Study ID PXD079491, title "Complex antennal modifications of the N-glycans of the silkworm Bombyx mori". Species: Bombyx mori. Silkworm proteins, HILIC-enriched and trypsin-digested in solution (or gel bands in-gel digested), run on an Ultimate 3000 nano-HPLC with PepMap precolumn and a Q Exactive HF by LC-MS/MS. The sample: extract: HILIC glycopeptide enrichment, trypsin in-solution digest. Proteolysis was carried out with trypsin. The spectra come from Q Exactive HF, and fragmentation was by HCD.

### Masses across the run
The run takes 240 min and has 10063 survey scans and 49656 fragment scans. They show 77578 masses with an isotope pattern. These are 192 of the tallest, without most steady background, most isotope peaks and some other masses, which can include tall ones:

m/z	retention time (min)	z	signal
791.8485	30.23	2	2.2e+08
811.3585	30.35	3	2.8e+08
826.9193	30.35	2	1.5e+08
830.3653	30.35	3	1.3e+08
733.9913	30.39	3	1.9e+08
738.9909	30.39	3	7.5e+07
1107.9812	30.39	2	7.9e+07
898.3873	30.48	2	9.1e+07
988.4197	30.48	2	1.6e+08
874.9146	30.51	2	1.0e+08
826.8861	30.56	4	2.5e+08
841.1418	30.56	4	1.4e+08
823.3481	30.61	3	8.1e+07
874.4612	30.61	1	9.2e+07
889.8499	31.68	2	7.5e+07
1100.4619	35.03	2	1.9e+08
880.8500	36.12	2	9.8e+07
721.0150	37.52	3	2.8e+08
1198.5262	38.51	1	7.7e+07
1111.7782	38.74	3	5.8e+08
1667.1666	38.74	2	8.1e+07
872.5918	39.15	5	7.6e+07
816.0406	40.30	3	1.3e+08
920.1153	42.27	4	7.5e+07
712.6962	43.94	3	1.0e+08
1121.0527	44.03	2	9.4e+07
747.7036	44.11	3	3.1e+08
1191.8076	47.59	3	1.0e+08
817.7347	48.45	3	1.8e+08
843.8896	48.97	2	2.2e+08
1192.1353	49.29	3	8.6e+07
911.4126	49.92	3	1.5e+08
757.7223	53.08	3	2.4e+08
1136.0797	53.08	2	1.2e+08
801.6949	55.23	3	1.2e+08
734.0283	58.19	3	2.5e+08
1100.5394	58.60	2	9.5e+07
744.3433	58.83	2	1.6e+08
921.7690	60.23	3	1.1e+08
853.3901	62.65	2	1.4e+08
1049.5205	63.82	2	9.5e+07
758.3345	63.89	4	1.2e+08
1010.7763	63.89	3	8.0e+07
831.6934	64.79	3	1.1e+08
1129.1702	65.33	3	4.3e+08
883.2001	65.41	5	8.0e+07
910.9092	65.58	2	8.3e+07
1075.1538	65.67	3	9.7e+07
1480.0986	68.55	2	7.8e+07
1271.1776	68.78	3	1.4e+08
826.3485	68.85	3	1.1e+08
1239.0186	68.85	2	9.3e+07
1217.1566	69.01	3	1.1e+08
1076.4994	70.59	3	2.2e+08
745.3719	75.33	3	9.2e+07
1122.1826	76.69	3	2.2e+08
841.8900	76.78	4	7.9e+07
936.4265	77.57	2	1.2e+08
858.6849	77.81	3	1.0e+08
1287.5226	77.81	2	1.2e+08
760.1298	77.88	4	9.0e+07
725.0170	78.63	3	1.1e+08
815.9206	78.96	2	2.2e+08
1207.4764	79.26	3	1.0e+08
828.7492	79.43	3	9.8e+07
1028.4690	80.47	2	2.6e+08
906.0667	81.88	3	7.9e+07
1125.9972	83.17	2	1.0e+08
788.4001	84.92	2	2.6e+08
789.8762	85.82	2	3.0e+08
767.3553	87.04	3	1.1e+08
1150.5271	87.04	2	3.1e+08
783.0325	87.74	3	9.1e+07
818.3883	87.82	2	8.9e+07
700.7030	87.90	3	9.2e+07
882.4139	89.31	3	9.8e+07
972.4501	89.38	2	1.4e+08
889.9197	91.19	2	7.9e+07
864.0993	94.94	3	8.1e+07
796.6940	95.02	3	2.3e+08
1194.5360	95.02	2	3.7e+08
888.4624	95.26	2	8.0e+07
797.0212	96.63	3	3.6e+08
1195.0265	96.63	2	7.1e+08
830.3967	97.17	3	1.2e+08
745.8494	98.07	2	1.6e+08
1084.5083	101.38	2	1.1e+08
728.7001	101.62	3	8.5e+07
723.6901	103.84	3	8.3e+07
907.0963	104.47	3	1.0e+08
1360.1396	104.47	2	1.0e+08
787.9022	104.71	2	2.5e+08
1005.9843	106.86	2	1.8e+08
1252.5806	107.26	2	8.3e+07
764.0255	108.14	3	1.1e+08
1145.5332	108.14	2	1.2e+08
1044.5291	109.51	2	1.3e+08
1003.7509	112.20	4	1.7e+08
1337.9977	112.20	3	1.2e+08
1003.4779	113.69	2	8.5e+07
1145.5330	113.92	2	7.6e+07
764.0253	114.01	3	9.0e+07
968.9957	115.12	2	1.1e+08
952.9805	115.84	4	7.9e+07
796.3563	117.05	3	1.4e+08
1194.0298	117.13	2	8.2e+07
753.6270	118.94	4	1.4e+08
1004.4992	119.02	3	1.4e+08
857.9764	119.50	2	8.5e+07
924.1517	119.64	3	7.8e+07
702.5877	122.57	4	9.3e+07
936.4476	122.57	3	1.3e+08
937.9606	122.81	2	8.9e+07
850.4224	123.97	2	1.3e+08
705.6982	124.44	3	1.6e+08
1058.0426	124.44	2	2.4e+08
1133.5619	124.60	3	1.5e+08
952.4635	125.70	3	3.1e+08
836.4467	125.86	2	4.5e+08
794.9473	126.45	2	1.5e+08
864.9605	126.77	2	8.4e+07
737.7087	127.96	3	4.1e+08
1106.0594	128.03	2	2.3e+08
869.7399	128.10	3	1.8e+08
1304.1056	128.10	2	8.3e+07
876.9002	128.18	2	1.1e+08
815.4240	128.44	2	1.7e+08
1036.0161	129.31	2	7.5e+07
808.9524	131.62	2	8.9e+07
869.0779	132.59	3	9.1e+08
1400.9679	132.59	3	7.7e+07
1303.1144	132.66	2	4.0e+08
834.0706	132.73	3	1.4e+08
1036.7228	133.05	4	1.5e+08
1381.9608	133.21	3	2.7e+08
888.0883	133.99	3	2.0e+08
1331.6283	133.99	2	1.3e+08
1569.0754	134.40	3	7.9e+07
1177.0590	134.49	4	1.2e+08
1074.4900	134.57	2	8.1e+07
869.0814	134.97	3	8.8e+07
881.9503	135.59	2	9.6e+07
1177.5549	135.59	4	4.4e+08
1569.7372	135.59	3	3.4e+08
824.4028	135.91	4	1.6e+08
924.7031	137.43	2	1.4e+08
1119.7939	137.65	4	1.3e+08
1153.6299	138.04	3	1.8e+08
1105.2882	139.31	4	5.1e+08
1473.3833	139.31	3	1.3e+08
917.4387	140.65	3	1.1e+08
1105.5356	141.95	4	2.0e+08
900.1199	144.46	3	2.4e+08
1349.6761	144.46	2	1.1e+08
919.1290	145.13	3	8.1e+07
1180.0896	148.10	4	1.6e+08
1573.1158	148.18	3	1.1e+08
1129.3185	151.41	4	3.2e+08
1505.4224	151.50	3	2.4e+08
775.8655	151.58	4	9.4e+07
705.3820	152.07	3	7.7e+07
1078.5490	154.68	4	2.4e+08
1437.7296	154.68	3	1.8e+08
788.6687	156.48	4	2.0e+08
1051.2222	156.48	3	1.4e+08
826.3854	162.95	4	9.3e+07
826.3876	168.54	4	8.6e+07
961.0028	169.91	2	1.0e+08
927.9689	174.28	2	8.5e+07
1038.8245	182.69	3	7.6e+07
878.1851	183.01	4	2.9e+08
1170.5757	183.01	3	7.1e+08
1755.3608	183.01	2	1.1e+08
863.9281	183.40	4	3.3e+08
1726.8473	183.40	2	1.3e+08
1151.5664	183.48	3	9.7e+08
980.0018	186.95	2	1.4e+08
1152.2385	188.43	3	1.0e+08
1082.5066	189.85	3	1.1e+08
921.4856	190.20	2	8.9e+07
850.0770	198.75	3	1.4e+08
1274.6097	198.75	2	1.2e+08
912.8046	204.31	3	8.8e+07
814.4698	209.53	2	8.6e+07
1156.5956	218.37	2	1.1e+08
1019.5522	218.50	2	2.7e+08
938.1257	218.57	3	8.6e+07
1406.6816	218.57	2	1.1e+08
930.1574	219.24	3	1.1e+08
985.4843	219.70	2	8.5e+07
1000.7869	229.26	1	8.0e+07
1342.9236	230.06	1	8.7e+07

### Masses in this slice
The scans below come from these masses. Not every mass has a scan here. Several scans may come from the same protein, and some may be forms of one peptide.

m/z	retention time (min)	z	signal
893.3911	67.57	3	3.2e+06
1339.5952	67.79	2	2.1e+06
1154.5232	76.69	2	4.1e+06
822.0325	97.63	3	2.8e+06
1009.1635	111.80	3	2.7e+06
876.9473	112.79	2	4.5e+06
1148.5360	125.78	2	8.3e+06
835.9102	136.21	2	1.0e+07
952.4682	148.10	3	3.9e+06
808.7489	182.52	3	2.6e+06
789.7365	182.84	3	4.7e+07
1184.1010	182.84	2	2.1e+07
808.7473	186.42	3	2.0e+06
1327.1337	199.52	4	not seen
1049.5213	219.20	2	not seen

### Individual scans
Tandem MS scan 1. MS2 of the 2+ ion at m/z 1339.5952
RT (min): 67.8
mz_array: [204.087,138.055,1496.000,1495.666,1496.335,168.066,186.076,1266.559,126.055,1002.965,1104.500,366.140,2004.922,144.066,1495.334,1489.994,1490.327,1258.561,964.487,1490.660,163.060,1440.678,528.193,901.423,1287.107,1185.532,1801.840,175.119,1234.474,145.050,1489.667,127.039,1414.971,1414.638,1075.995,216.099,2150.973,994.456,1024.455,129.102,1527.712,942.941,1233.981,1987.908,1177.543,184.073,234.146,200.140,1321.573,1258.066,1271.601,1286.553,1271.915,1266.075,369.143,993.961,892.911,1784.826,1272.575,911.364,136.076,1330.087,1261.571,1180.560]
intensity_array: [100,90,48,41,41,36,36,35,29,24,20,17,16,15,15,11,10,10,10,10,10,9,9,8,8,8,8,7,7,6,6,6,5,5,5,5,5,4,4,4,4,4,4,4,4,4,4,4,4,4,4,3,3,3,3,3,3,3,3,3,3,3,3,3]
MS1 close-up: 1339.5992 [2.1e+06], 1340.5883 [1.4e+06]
Ranked matches:
1. NIEEC(cam)QHLSNLTESK, glycosylated (about 876 Da of glycan, composition uncertain) (strong, 90%)
Identified fragments: ox HexNAc 204.087, ox HexNAc fragment 138.055, ox HexNAc-2H2O 168.066, ox HexNAc-H2O 186.076, Y4^2 1266.559, Y1^2 1002.965, Y2^2 1104.500, ox HexHexNAc 366.140, Y1 2004.922, ox HexNAc fragment 144.066, ox Hex2HexNAc 528.193, Y0^2 901.423, Y3^2 1185.532, Y0 1801.840, Y1+Fuc^2 1075.995, Y1+Fuc 2150.973, b8 1024.455, y1-18 129.102, Y2+Fuc^2 1177.543, y2 234.146, a2 200.140, b11-17 1321.573, b7 911.364

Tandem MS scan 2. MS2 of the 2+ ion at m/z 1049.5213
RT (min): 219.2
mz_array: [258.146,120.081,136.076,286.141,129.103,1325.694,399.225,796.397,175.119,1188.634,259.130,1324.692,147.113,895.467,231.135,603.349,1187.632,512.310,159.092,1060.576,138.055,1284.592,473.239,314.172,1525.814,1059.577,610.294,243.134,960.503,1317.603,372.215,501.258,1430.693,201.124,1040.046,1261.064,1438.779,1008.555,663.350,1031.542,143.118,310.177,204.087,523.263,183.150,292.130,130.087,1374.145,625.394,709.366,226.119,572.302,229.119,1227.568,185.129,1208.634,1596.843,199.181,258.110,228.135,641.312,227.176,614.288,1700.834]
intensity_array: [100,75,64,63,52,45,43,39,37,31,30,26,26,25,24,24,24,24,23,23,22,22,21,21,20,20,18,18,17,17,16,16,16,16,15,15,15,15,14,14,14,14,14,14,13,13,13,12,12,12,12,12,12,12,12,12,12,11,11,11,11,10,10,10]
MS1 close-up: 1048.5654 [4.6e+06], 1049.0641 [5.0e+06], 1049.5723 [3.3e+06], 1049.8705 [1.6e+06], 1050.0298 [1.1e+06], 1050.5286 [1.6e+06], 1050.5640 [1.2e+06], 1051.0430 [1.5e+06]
Ranked matches:
1. TGPAAADEADALAYFAQLFR (weak, 60%)
Identified fragments: imm. F 120.081, imm. Y 136.076, y1 175.119, b14 1317.603, a3 228.135, y15 1700.834

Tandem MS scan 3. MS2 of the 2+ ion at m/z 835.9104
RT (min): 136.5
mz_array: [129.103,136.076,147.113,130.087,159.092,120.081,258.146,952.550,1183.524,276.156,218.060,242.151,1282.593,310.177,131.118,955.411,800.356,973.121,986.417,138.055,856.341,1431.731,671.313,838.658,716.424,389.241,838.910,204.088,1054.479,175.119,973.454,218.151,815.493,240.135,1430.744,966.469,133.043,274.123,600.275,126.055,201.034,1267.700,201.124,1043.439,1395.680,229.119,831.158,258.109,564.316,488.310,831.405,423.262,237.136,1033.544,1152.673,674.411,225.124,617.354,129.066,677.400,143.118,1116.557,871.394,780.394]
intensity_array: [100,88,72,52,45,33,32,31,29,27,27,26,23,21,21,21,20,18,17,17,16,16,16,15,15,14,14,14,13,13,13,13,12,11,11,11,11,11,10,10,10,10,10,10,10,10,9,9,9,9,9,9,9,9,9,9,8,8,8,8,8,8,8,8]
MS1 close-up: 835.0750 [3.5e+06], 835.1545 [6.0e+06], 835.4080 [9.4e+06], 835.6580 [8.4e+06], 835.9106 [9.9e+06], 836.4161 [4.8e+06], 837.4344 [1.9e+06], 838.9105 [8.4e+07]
Ranked matches:
1. GC(cam)WDSIHVVEVIEK (very strong, 99%)
Identified fragments: y1-18 129.103, y1 147.113, y1-17 130.087, imm. W 159.092, y2-18 258.146, y8 952.550, b10 1183.524, y2 276.156, b2 218.060, b11 1282.593, b8 955.411, b7 856.341, y6 716.424, y3 389.241, b9 1054.479, y7 815.493, imm. C(cam) 133.043, y11 1267.700, b12 1395.680, y4 488.310, y10 1152.673, y5 617.354

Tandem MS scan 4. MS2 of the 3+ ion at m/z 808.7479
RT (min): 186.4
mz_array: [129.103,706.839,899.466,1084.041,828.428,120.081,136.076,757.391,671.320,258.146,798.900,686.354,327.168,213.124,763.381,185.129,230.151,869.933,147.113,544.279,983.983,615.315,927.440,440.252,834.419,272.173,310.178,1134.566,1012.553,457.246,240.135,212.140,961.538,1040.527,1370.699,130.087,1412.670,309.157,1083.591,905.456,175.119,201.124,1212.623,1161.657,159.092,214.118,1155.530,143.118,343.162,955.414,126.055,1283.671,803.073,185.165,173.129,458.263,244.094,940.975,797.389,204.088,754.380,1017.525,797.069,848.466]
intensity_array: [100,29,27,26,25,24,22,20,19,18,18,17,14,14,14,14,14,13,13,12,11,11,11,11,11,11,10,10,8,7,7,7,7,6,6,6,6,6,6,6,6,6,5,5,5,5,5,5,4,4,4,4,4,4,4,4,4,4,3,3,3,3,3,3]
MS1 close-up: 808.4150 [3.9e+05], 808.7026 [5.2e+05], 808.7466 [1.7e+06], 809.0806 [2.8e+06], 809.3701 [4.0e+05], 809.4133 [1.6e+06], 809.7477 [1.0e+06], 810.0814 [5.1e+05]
Ranked matches:
1. (cam)-VTSLIDSGSHSAEALAAAAASFYK (weak, 55%)
Identified fragments: a1 129.103, b14^2 706.839, y9 899.466, y22^2 1084.041, y8 828.428, imm. F 120.081, imm. Y 136.076, y7 757.391, b13^2 671.320, b2 258.146, b16^2 798.900, y6 686.354, b3-18 327.168, b15^2 763.381, AL internal 185.129, a2 230.151, b18^2 869.933, y1 147.113, y4 544.279, y20^2 983.983, y5 615.315, y19^2 927.440, b4-18 440.252, b17^2 834.419, y2 310.178, y23^2 1134.566, y10 1012.553, y3 457.246, b2-18 240.135, y21^2 1040.527, y14 1370.699, y1-17 130.087, b14 1412.670, y11 1083.591, b19^2 905.456, SL internal 201.124, y12 1212.623, AAA internal 214.118, y13 1283.671, parent-17^3 803.073, SL-28 internal 173.129, b4 458.263, b20^2 940.975, y15^2 754.380

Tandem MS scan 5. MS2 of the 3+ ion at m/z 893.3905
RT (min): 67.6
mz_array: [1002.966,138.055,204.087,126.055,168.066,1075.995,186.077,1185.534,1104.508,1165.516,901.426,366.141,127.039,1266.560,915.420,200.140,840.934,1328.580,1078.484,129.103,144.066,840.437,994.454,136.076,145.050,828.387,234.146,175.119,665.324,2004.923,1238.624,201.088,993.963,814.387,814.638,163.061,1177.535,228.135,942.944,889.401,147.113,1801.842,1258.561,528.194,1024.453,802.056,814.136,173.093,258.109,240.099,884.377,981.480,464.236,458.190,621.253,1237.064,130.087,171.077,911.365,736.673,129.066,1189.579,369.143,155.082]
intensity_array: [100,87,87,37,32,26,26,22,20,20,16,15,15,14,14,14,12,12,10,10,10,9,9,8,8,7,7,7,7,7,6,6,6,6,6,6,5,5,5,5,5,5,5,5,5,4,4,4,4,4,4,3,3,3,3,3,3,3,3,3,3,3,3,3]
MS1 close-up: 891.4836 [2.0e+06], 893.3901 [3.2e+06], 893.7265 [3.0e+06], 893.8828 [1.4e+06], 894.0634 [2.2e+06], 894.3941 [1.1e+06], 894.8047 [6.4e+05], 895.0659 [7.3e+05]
Ranked matches:
1. NIEEC(cam)QHLSN(HexNAc2Hex2Fuc1)LTESK (strong, 90%)
Identified fragments: Y1^2 1002.966, ox HexNAc fragment 138.055, ox HexNAc 204.087, ox HexNAc-2H2O 168.066, Y1+Fuc^2 1075.995, ox HexNAc-H2O 186.077, Y3^2 1185.534, Y2^2 1104.508, Y0^2 901.426, ox HexHexNAc 366.141, Y4^2 1266.560, a2 200.140, y1-18 129.103, ox HexNAc fragment 144.066, y2 234.146, Y1 2004.923, Y2+Fuc^2 1177.535, b2 228.135, y1 147.113, Y0 1801.842, ox Hex2HexNAc 528.194, b8 1024.453, y3-18^2 173.093, y4 464.236, y1-17 130.087, b7 911.365, Y2^3 736.673

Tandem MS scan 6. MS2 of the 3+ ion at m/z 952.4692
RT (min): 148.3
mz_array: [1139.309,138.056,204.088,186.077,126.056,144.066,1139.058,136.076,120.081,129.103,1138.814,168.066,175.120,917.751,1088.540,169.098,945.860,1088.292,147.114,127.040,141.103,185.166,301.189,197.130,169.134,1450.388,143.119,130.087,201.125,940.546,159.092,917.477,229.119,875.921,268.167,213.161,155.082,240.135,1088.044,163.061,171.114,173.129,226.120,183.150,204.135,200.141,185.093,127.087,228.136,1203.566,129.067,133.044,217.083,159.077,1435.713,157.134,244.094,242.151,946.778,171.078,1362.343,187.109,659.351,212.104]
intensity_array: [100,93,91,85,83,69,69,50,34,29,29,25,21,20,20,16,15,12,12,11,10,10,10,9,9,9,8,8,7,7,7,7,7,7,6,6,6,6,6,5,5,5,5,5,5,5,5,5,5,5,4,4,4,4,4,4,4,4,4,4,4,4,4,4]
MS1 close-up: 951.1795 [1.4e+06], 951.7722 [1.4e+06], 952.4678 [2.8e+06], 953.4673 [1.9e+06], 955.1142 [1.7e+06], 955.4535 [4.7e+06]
Ranked matches:
1. IVNASEGLVVAYGYSENSDDIQNLER (weak, 60%)
Identified fragments: imm. Y 136.076, y1 175.120, a2 185.166, b2 213.161, y10 1203.566, parent-17^3 946.778, y5 659.351

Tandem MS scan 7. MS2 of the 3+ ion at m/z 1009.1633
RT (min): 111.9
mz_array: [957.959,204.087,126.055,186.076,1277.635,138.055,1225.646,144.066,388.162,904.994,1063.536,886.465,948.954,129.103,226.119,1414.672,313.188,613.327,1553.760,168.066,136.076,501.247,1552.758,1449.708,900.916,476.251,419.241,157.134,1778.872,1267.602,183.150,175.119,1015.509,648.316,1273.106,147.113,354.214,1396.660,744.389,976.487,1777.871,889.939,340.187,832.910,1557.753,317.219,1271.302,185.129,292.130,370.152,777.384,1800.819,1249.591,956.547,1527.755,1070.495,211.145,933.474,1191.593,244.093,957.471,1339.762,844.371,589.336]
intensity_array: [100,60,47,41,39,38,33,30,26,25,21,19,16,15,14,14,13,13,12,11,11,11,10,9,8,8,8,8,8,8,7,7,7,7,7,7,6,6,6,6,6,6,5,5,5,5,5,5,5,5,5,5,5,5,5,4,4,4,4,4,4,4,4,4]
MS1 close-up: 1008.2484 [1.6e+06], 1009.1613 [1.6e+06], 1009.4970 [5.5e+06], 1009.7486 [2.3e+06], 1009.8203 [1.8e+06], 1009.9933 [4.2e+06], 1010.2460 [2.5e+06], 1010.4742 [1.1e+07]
Ranked matches:
1. ENETTDDVAKPTEEQLPIEPITNEANK (weak, 60%)
Identified fragments: y11 1225.646, y8 886.465, y1-18 129.103, y11^2 613.327, b16^2 900.916, y9 1015.509, y1 147.113, b16 1800.819, b19^2 1070.495, b2 244.093, b15^2 844.371

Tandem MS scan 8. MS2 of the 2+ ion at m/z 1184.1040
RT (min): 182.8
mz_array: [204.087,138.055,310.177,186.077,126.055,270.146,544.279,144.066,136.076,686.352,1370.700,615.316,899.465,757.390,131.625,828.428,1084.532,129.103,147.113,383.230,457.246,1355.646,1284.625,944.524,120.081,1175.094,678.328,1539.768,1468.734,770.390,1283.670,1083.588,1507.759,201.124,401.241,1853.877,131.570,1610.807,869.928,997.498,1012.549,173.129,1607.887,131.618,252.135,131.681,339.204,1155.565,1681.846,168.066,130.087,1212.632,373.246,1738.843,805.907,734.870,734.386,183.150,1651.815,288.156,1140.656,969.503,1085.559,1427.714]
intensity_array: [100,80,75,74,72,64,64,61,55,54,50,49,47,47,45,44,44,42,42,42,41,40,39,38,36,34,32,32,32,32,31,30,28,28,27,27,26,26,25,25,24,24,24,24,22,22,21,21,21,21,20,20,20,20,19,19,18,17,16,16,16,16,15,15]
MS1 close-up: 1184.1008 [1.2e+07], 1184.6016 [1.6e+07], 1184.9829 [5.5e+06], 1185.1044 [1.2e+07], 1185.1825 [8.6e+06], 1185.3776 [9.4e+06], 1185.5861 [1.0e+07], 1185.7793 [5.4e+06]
Ranked matches:
1. VTSLIDSGSHSAEALAAAAASFYK (very strong, 99%)
Identified fragments: y2 310.177, b3-18 270.146, y4 544.279, imm. Y 136.076, y6 686.352, y14 1370.700, y5 615.316, y9 899.465, y7 757.390, y8 828.428, b11 1084.532, y1-18 129.103, y1 147.113, b4-18 383.230, y3 457.246, b14 1355.646, imm. F 120.081, parent-18^2 1175.094, b14^2 678.328, b16 1539.768, b15 1468.734, b16^2 770.390, y13 1283.670, y11 1083.588, y15 1507.759, b2 201.124, b4 401.241, y19 1853.877, b17 1610.807, y18^2 869.928, b10 997.498, y10 1012.549, a2 173.129, b12 1155.565, b18 1681.846, y1-17 130.087, y12 1212.632, a4 373.246, y18 1738.843, b17^2 805.907, b15^2 734.870, y17 1651.815, b3 288.156, a10 969.503

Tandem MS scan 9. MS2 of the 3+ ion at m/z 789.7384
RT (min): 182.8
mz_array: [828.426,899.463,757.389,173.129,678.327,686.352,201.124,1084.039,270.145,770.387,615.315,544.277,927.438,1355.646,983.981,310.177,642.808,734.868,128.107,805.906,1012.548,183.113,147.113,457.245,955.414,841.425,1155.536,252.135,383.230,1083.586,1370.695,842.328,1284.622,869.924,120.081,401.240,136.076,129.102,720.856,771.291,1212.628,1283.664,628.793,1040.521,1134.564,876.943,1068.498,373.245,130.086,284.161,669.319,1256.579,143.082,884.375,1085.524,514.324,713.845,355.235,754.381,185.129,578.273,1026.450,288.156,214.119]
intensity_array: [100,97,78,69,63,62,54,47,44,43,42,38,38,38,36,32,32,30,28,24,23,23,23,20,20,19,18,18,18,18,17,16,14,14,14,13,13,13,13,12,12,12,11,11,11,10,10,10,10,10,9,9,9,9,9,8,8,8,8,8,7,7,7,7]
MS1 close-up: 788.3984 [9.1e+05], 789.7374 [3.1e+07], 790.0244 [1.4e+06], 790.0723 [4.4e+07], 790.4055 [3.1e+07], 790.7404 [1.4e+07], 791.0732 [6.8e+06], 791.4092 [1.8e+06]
Same neutral mass as scan 8, at another charge and at about the same time. Recurring here: that scan's y8, y9, y10, y11, y12, y13, y14 and y18^2.
Ranked matches:
1. VTSLIDSGSHSAEALAAAAASFYK (very strong, 99%)
Identified fragments: y8 828.426, y9 899.463, y7 757.389, a2 173.129, b14^2 678.327, y6 686.352, b2 201.124, y22^2 1084.039, b3-18 270.145, b16^2 770.387, y5 615.315, y4 544.277, y19^2 927.438, b14 1355.646, y20^2 983.981, y2 310.177, b13^2 642.808, b15^2 734.868, b17^2 805.906, y10 1012.548, b2-18 183.113, y1 147.113, y3 457.245, b18^2 841.425, b4-18 383.230, y11 1083.586, y14 1370.695, y18^2 869.924, imm. F 120.081, b4 401.240, imm. Y 136.076, y1-18 129.102, y12 1212.628, y13 1283.664, y21^2 1040.521, y23^2 1134.564, b19^2 876.943, a4 373.245, y1-17 130.086, y6-17 669.319, AA internal 143.082, b5 514.324, y15^2 754.381, AL internal 185.129, b3 288.156, AAA internal 214.119

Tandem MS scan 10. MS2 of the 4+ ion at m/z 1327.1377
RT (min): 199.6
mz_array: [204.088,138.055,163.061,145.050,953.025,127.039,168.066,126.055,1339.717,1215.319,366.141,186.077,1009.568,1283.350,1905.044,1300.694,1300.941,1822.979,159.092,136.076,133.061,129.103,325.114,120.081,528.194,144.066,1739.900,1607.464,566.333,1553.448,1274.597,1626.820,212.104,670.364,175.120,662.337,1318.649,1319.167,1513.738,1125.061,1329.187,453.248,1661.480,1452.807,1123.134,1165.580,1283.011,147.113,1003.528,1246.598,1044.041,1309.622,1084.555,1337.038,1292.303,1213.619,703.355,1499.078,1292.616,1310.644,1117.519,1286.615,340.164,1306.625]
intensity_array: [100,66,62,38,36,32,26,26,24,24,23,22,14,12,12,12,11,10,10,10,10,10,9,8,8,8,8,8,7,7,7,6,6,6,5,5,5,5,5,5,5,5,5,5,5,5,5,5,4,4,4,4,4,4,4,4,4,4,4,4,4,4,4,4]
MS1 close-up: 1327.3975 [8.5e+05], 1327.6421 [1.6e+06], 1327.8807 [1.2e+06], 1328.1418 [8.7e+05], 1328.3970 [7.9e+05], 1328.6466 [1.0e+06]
Ranked matches:
1. GHSNVTLTLSWNIIPNAGLLPNIQALGQHSFK carrying about 1865 Da of N-glycan of unsettled composition (strong, 90%)
Identified fragments: ox HexNAc 204.088, ox HexNAc fragment 138.055, y18^2 953.025, ox HexNAc-2H2O 168.066, y12 1339.717, Y1^3 1215.319, ox HexHexNAc 366.141, ox HexNAc-H2O 186.077, y19^2 1009.568, Y2^3 iso1 1283.350, y18 1905.044, imm. W 159.092, y1-18 129.103, imm. F 120.081, ox Hex2HexNAc 528.194, ox HexNAc fragment 144.066, PNAGLL internal 566.333, PN internal 212.104, y12^2 670.364, b9-18^2 453.248, y13 1452.807, y21^2 1123.134, Y2^3 1283.011, y1 147.113, Y3^3 1337.038, y6 703.355, b12 1310.644, PNAG internal 340.164

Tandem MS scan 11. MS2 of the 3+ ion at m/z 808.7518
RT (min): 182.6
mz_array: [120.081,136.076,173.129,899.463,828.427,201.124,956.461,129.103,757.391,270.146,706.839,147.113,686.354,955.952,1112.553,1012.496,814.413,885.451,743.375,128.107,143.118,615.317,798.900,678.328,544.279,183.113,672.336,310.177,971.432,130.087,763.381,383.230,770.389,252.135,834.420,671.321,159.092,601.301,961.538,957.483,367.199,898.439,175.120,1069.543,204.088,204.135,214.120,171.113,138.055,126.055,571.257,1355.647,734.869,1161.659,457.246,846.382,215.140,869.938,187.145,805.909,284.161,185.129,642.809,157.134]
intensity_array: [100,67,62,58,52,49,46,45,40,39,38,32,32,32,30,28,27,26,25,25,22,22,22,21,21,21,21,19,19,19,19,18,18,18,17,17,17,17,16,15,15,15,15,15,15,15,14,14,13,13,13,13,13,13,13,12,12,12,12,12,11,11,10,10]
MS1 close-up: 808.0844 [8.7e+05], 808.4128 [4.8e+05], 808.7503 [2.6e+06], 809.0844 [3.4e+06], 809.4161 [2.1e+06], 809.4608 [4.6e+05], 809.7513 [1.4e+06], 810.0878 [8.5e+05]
Ranked matches:
1. VTSLIDSGSH(cam)SAEALAAAAASFYK (weak, 40%)
2. VTSLIDSGSHSAE(cam)ALAAAAASFYK (very weak, 5%)
Identified fragments under the best match: imm. F 120.081, imm. Y 136.076, a2 173.129, y9 899.463, y8 828.427, b2 201.124, y19^2 iso1 956.461, y1-18 129.103, y7 757.391, b3-18 270.146, b14^2 706.839, y1 147.113, y6 686.354, y19^2 955.952, y22^2 1112.553, y20^2 1012.496, y5 615.317, b16^2 798.900, y4 544.279, b2-18 183.113, y2 310.177, y1-17 130.087, b15^2 763.381, b4-18 383.230, b17^2 834.420, b13^2 671.321, y18^2 898.439, AAA internal 214.120, y3 457.246, b18^2 869.938, AL internal 185.129, AL-28 internal 157.134

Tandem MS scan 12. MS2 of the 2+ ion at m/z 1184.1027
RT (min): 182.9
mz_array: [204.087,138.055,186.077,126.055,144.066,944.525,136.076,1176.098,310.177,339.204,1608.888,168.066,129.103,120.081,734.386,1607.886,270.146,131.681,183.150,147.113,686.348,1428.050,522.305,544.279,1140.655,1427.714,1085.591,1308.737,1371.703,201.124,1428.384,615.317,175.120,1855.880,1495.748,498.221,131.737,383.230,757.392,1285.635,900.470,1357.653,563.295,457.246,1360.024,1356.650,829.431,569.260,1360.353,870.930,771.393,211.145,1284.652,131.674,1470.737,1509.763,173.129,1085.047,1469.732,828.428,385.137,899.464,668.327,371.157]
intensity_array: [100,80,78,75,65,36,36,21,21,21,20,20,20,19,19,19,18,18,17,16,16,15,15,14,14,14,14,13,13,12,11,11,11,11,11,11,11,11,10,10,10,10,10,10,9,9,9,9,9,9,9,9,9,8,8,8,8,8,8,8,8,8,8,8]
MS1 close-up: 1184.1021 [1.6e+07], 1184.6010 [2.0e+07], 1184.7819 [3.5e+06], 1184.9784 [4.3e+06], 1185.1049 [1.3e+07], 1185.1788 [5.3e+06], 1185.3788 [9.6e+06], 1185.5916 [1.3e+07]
Same neutral mass as scan 9, at another charge and at about the same time. The peaks in common include that scan's y2, y3, y4, y5, y6, y7, y8 and y9.
Ranked matches:
1. VTSLIDSGSHSAEALAAAAASFYK (strong, 90%)
Identified fragments: imm. Y 136.076, y2 310.177, y1-18 129.103, imm. F 120.081, b3-18 270.146, y1 147.113, y6 686.348, y4 544.279, b2 201.124, y5 615.317, b4-18 383.230, y7 757.392, y3 457.246, a2 173.129, y8 828.428, y9 899.464

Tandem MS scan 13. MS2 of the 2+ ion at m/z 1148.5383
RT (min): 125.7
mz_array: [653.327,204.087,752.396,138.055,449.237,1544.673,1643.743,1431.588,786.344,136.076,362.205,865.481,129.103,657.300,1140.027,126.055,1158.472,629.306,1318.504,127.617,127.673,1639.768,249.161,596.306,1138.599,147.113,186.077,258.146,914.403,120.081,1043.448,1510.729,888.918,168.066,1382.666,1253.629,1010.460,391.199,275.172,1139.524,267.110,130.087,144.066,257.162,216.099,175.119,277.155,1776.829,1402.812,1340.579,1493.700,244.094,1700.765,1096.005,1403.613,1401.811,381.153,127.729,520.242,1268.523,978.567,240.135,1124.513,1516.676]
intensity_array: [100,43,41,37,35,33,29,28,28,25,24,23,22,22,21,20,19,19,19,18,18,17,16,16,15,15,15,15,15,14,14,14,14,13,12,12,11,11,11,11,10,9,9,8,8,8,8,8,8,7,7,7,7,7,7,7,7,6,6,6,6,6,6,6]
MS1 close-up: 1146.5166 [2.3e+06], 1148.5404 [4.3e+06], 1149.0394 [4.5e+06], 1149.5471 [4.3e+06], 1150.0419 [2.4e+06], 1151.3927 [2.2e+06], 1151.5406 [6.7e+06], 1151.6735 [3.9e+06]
Ranked matches:
1. YINEHEQEDC(cam)LLVGFSSQK (very strong, 99%)
Identified fragments: y6 653.327, y7 752.396, y4 449.237, b12 1544.673, b13 1643.743, b11 1431.588, b6 786.344, imm. Y 136.076, y3 362.205, y8 865.481, y1-18 129.103, b5 657.300, parent-17^2 1140.027, b9 1158.472, a5 629.306, b10 1318.504, y14 1639.768, a2 249.161, y5 596.306, y10 1138.599, y1 147.113, y2-17 258.146, b7 914.403, imm. F 120.081, b8 1043.448, y13 1510.729, y15^2 888.918, y12 1382.666, y11 1253.629, y17^2 1010.460, b3 391.199, y2 275.172, parent-18^2 1139.524, EH internal 267.110, y1-17 130.087, y2-18 257.162, SQ internal 216.099, b2 277.155, y15 1776.829, y13-17 1493.700, NE internal 244.094, b14 1700.765, NEH internal 381.153, b4 520.242, y9 978.567, a12 1516.676

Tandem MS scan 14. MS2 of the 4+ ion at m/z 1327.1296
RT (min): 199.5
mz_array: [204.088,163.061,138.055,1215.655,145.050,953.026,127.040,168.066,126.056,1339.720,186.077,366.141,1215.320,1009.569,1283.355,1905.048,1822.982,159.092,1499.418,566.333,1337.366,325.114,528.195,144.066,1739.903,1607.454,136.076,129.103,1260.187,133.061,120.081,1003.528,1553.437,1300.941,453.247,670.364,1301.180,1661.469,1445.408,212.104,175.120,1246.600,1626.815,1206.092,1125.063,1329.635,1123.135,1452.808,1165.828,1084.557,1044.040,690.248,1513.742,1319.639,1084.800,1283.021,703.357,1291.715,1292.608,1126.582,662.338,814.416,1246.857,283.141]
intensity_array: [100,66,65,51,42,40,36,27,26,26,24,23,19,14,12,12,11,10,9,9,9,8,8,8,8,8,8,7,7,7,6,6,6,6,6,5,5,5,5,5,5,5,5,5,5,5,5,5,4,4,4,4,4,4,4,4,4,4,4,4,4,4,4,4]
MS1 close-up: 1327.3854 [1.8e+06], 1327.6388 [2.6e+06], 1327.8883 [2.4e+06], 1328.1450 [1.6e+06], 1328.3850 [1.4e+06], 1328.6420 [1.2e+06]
Ranked matches: unidentified

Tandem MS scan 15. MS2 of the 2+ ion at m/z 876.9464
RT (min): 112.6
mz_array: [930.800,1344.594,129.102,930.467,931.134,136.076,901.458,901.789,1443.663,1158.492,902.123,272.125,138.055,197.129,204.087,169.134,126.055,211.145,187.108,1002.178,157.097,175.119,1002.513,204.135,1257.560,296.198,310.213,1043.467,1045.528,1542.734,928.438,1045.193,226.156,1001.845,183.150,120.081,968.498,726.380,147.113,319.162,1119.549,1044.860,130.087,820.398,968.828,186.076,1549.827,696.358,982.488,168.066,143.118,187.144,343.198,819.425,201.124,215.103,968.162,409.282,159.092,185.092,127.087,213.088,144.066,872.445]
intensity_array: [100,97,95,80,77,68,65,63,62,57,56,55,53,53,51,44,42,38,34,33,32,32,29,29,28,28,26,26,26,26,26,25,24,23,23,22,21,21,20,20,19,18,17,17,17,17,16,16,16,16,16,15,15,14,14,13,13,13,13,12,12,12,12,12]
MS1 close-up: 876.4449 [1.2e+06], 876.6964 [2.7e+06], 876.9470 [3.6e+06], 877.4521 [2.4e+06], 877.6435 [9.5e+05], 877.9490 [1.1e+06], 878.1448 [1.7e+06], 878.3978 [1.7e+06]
Ranked matches:
1. IPVVSVDDSDTSSYIR (very strong, 99%)
Identified fragments: y12 1344.594, imm. Y 136.076, y13 1443.663, y10 1158.492, b2 211.145, y1 175.119, y11 1257.560, PVV internal 296.198, b3 310.213, y9 1043.467, y14 1542.734, y8 928.438, a2 183.150, y6 726.380, y15^2 820.398, b4 409.282

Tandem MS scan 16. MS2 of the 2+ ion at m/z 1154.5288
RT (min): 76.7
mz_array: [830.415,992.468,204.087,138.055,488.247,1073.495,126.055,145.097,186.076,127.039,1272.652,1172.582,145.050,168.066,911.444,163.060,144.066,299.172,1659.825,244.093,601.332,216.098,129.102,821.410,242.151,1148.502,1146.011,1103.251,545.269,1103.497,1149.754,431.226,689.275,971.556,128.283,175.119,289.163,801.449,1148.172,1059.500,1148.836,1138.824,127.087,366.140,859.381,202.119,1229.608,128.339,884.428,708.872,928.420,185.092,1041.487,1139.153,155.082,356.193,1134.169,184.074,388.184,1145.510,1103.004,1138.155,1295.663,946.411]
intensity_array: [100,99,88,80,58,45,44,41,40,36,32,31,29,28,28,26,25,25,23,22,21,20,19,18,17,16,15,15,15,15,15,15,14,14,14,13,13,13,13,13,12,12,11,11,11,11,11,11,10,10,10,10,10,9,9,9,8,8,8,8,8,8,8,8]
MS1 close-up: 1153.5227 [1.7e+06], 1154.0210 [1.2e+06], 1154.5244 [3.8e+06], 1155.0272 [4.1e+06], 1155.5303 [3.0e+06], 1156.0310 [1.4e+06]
Ranked matches:
1. AVETTRSLEDLGGIDDDC(cam)ADR (very weak, 35%)
Identified fragments: b12 1272.652, parent-17^2 1146.011, y1 175.119, parent-18^2 1145.510

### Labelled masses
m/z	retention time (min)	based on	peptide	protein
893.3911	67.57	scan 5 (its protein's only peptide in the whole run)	NIEEC(cam)QHLSN(HexNAc2Hex2Fuc1)LTESK	Protein cueball (A0A8R2QZ92) (rests on one peptide)
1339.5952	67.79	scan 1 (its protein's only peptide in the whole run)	NIEEC(cam)QHLSNLTESK plus an N-glycan near 876 Da; its composition is open	Protein cueball (A0A8R2QZ92) (rests on one peptide)
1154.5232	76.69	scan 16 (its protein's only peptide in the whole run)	AVETTRSLEDLGGIDDDC(cam)ADR (only a guess)	FHA domain-containing protein (A0A8R2AL21), if the peptide is right (rests on one peptide)
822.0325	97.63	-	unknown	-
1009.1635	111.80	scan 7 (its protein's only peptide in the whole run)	ENETTDDVAKPTEEQLPIEPITNEANK (uncertain)	AAA+ ATPase domain-containing protein (A0A8R2HQM3), if the peptide is right (rests on one peptide)
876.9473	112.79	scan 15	IPVVSVDDSDTSSYIR	30K protein 13 (Q2PQU4)
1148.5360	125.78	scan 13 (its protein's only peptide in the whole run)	YINEHEQEDC(cam)LLVGFSSQK	G protein gamma domain-containing protein (A0A8R1WEP0) (rests on one peptide)
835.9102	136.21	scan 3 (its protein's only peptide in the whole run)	GC(cam)WDSIHVVEVIEK	F-actin-capping protein subunit beta (Q1HPW1) (rests on one peptide)
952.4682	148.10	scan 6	IVNASEGLVVAYGYSENSDDIQNLER (uncertain)	30K protein 13 (Q2PQU4), if the peptide is right
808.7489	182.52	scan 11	VTSLIDSGSH(cam)SAEALAAAAASFYK (only a guess)	Fatty acid synthase (A0A8R2R2F9), if the peptide is right
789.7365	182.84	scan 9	VTSLIDSGSHSAEALAAAAASFYK	Fatty acid synthase (A0A8R2R2F9)
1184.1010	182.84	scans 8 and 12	VTSLIDSGSHSAEALAAAAASFYK	Fatty acid synthase (A0A8R2R2F9)
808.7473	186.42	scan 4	(cam)-VTSLIDSGSHSAEALAAAAASFYK (uncertain)	Fatty acid synthase (A0A8R2R2F9), if the peptide is right
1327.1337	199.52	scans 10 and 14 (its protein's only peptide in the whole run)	GHSNVTLTLSWNIIPNAGLLPNIQALGQHSFK with an N-glycan of about 1865 Da, composition not settled	Signal peptidase complex subunit 3 (Q1HQ14) (rests on one peptide)
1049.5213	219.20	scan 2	TGPAAADEADALAYFAQLFR (uncertain)	Fatty acid synthase (A0A8R2R2F9), if the peptide is right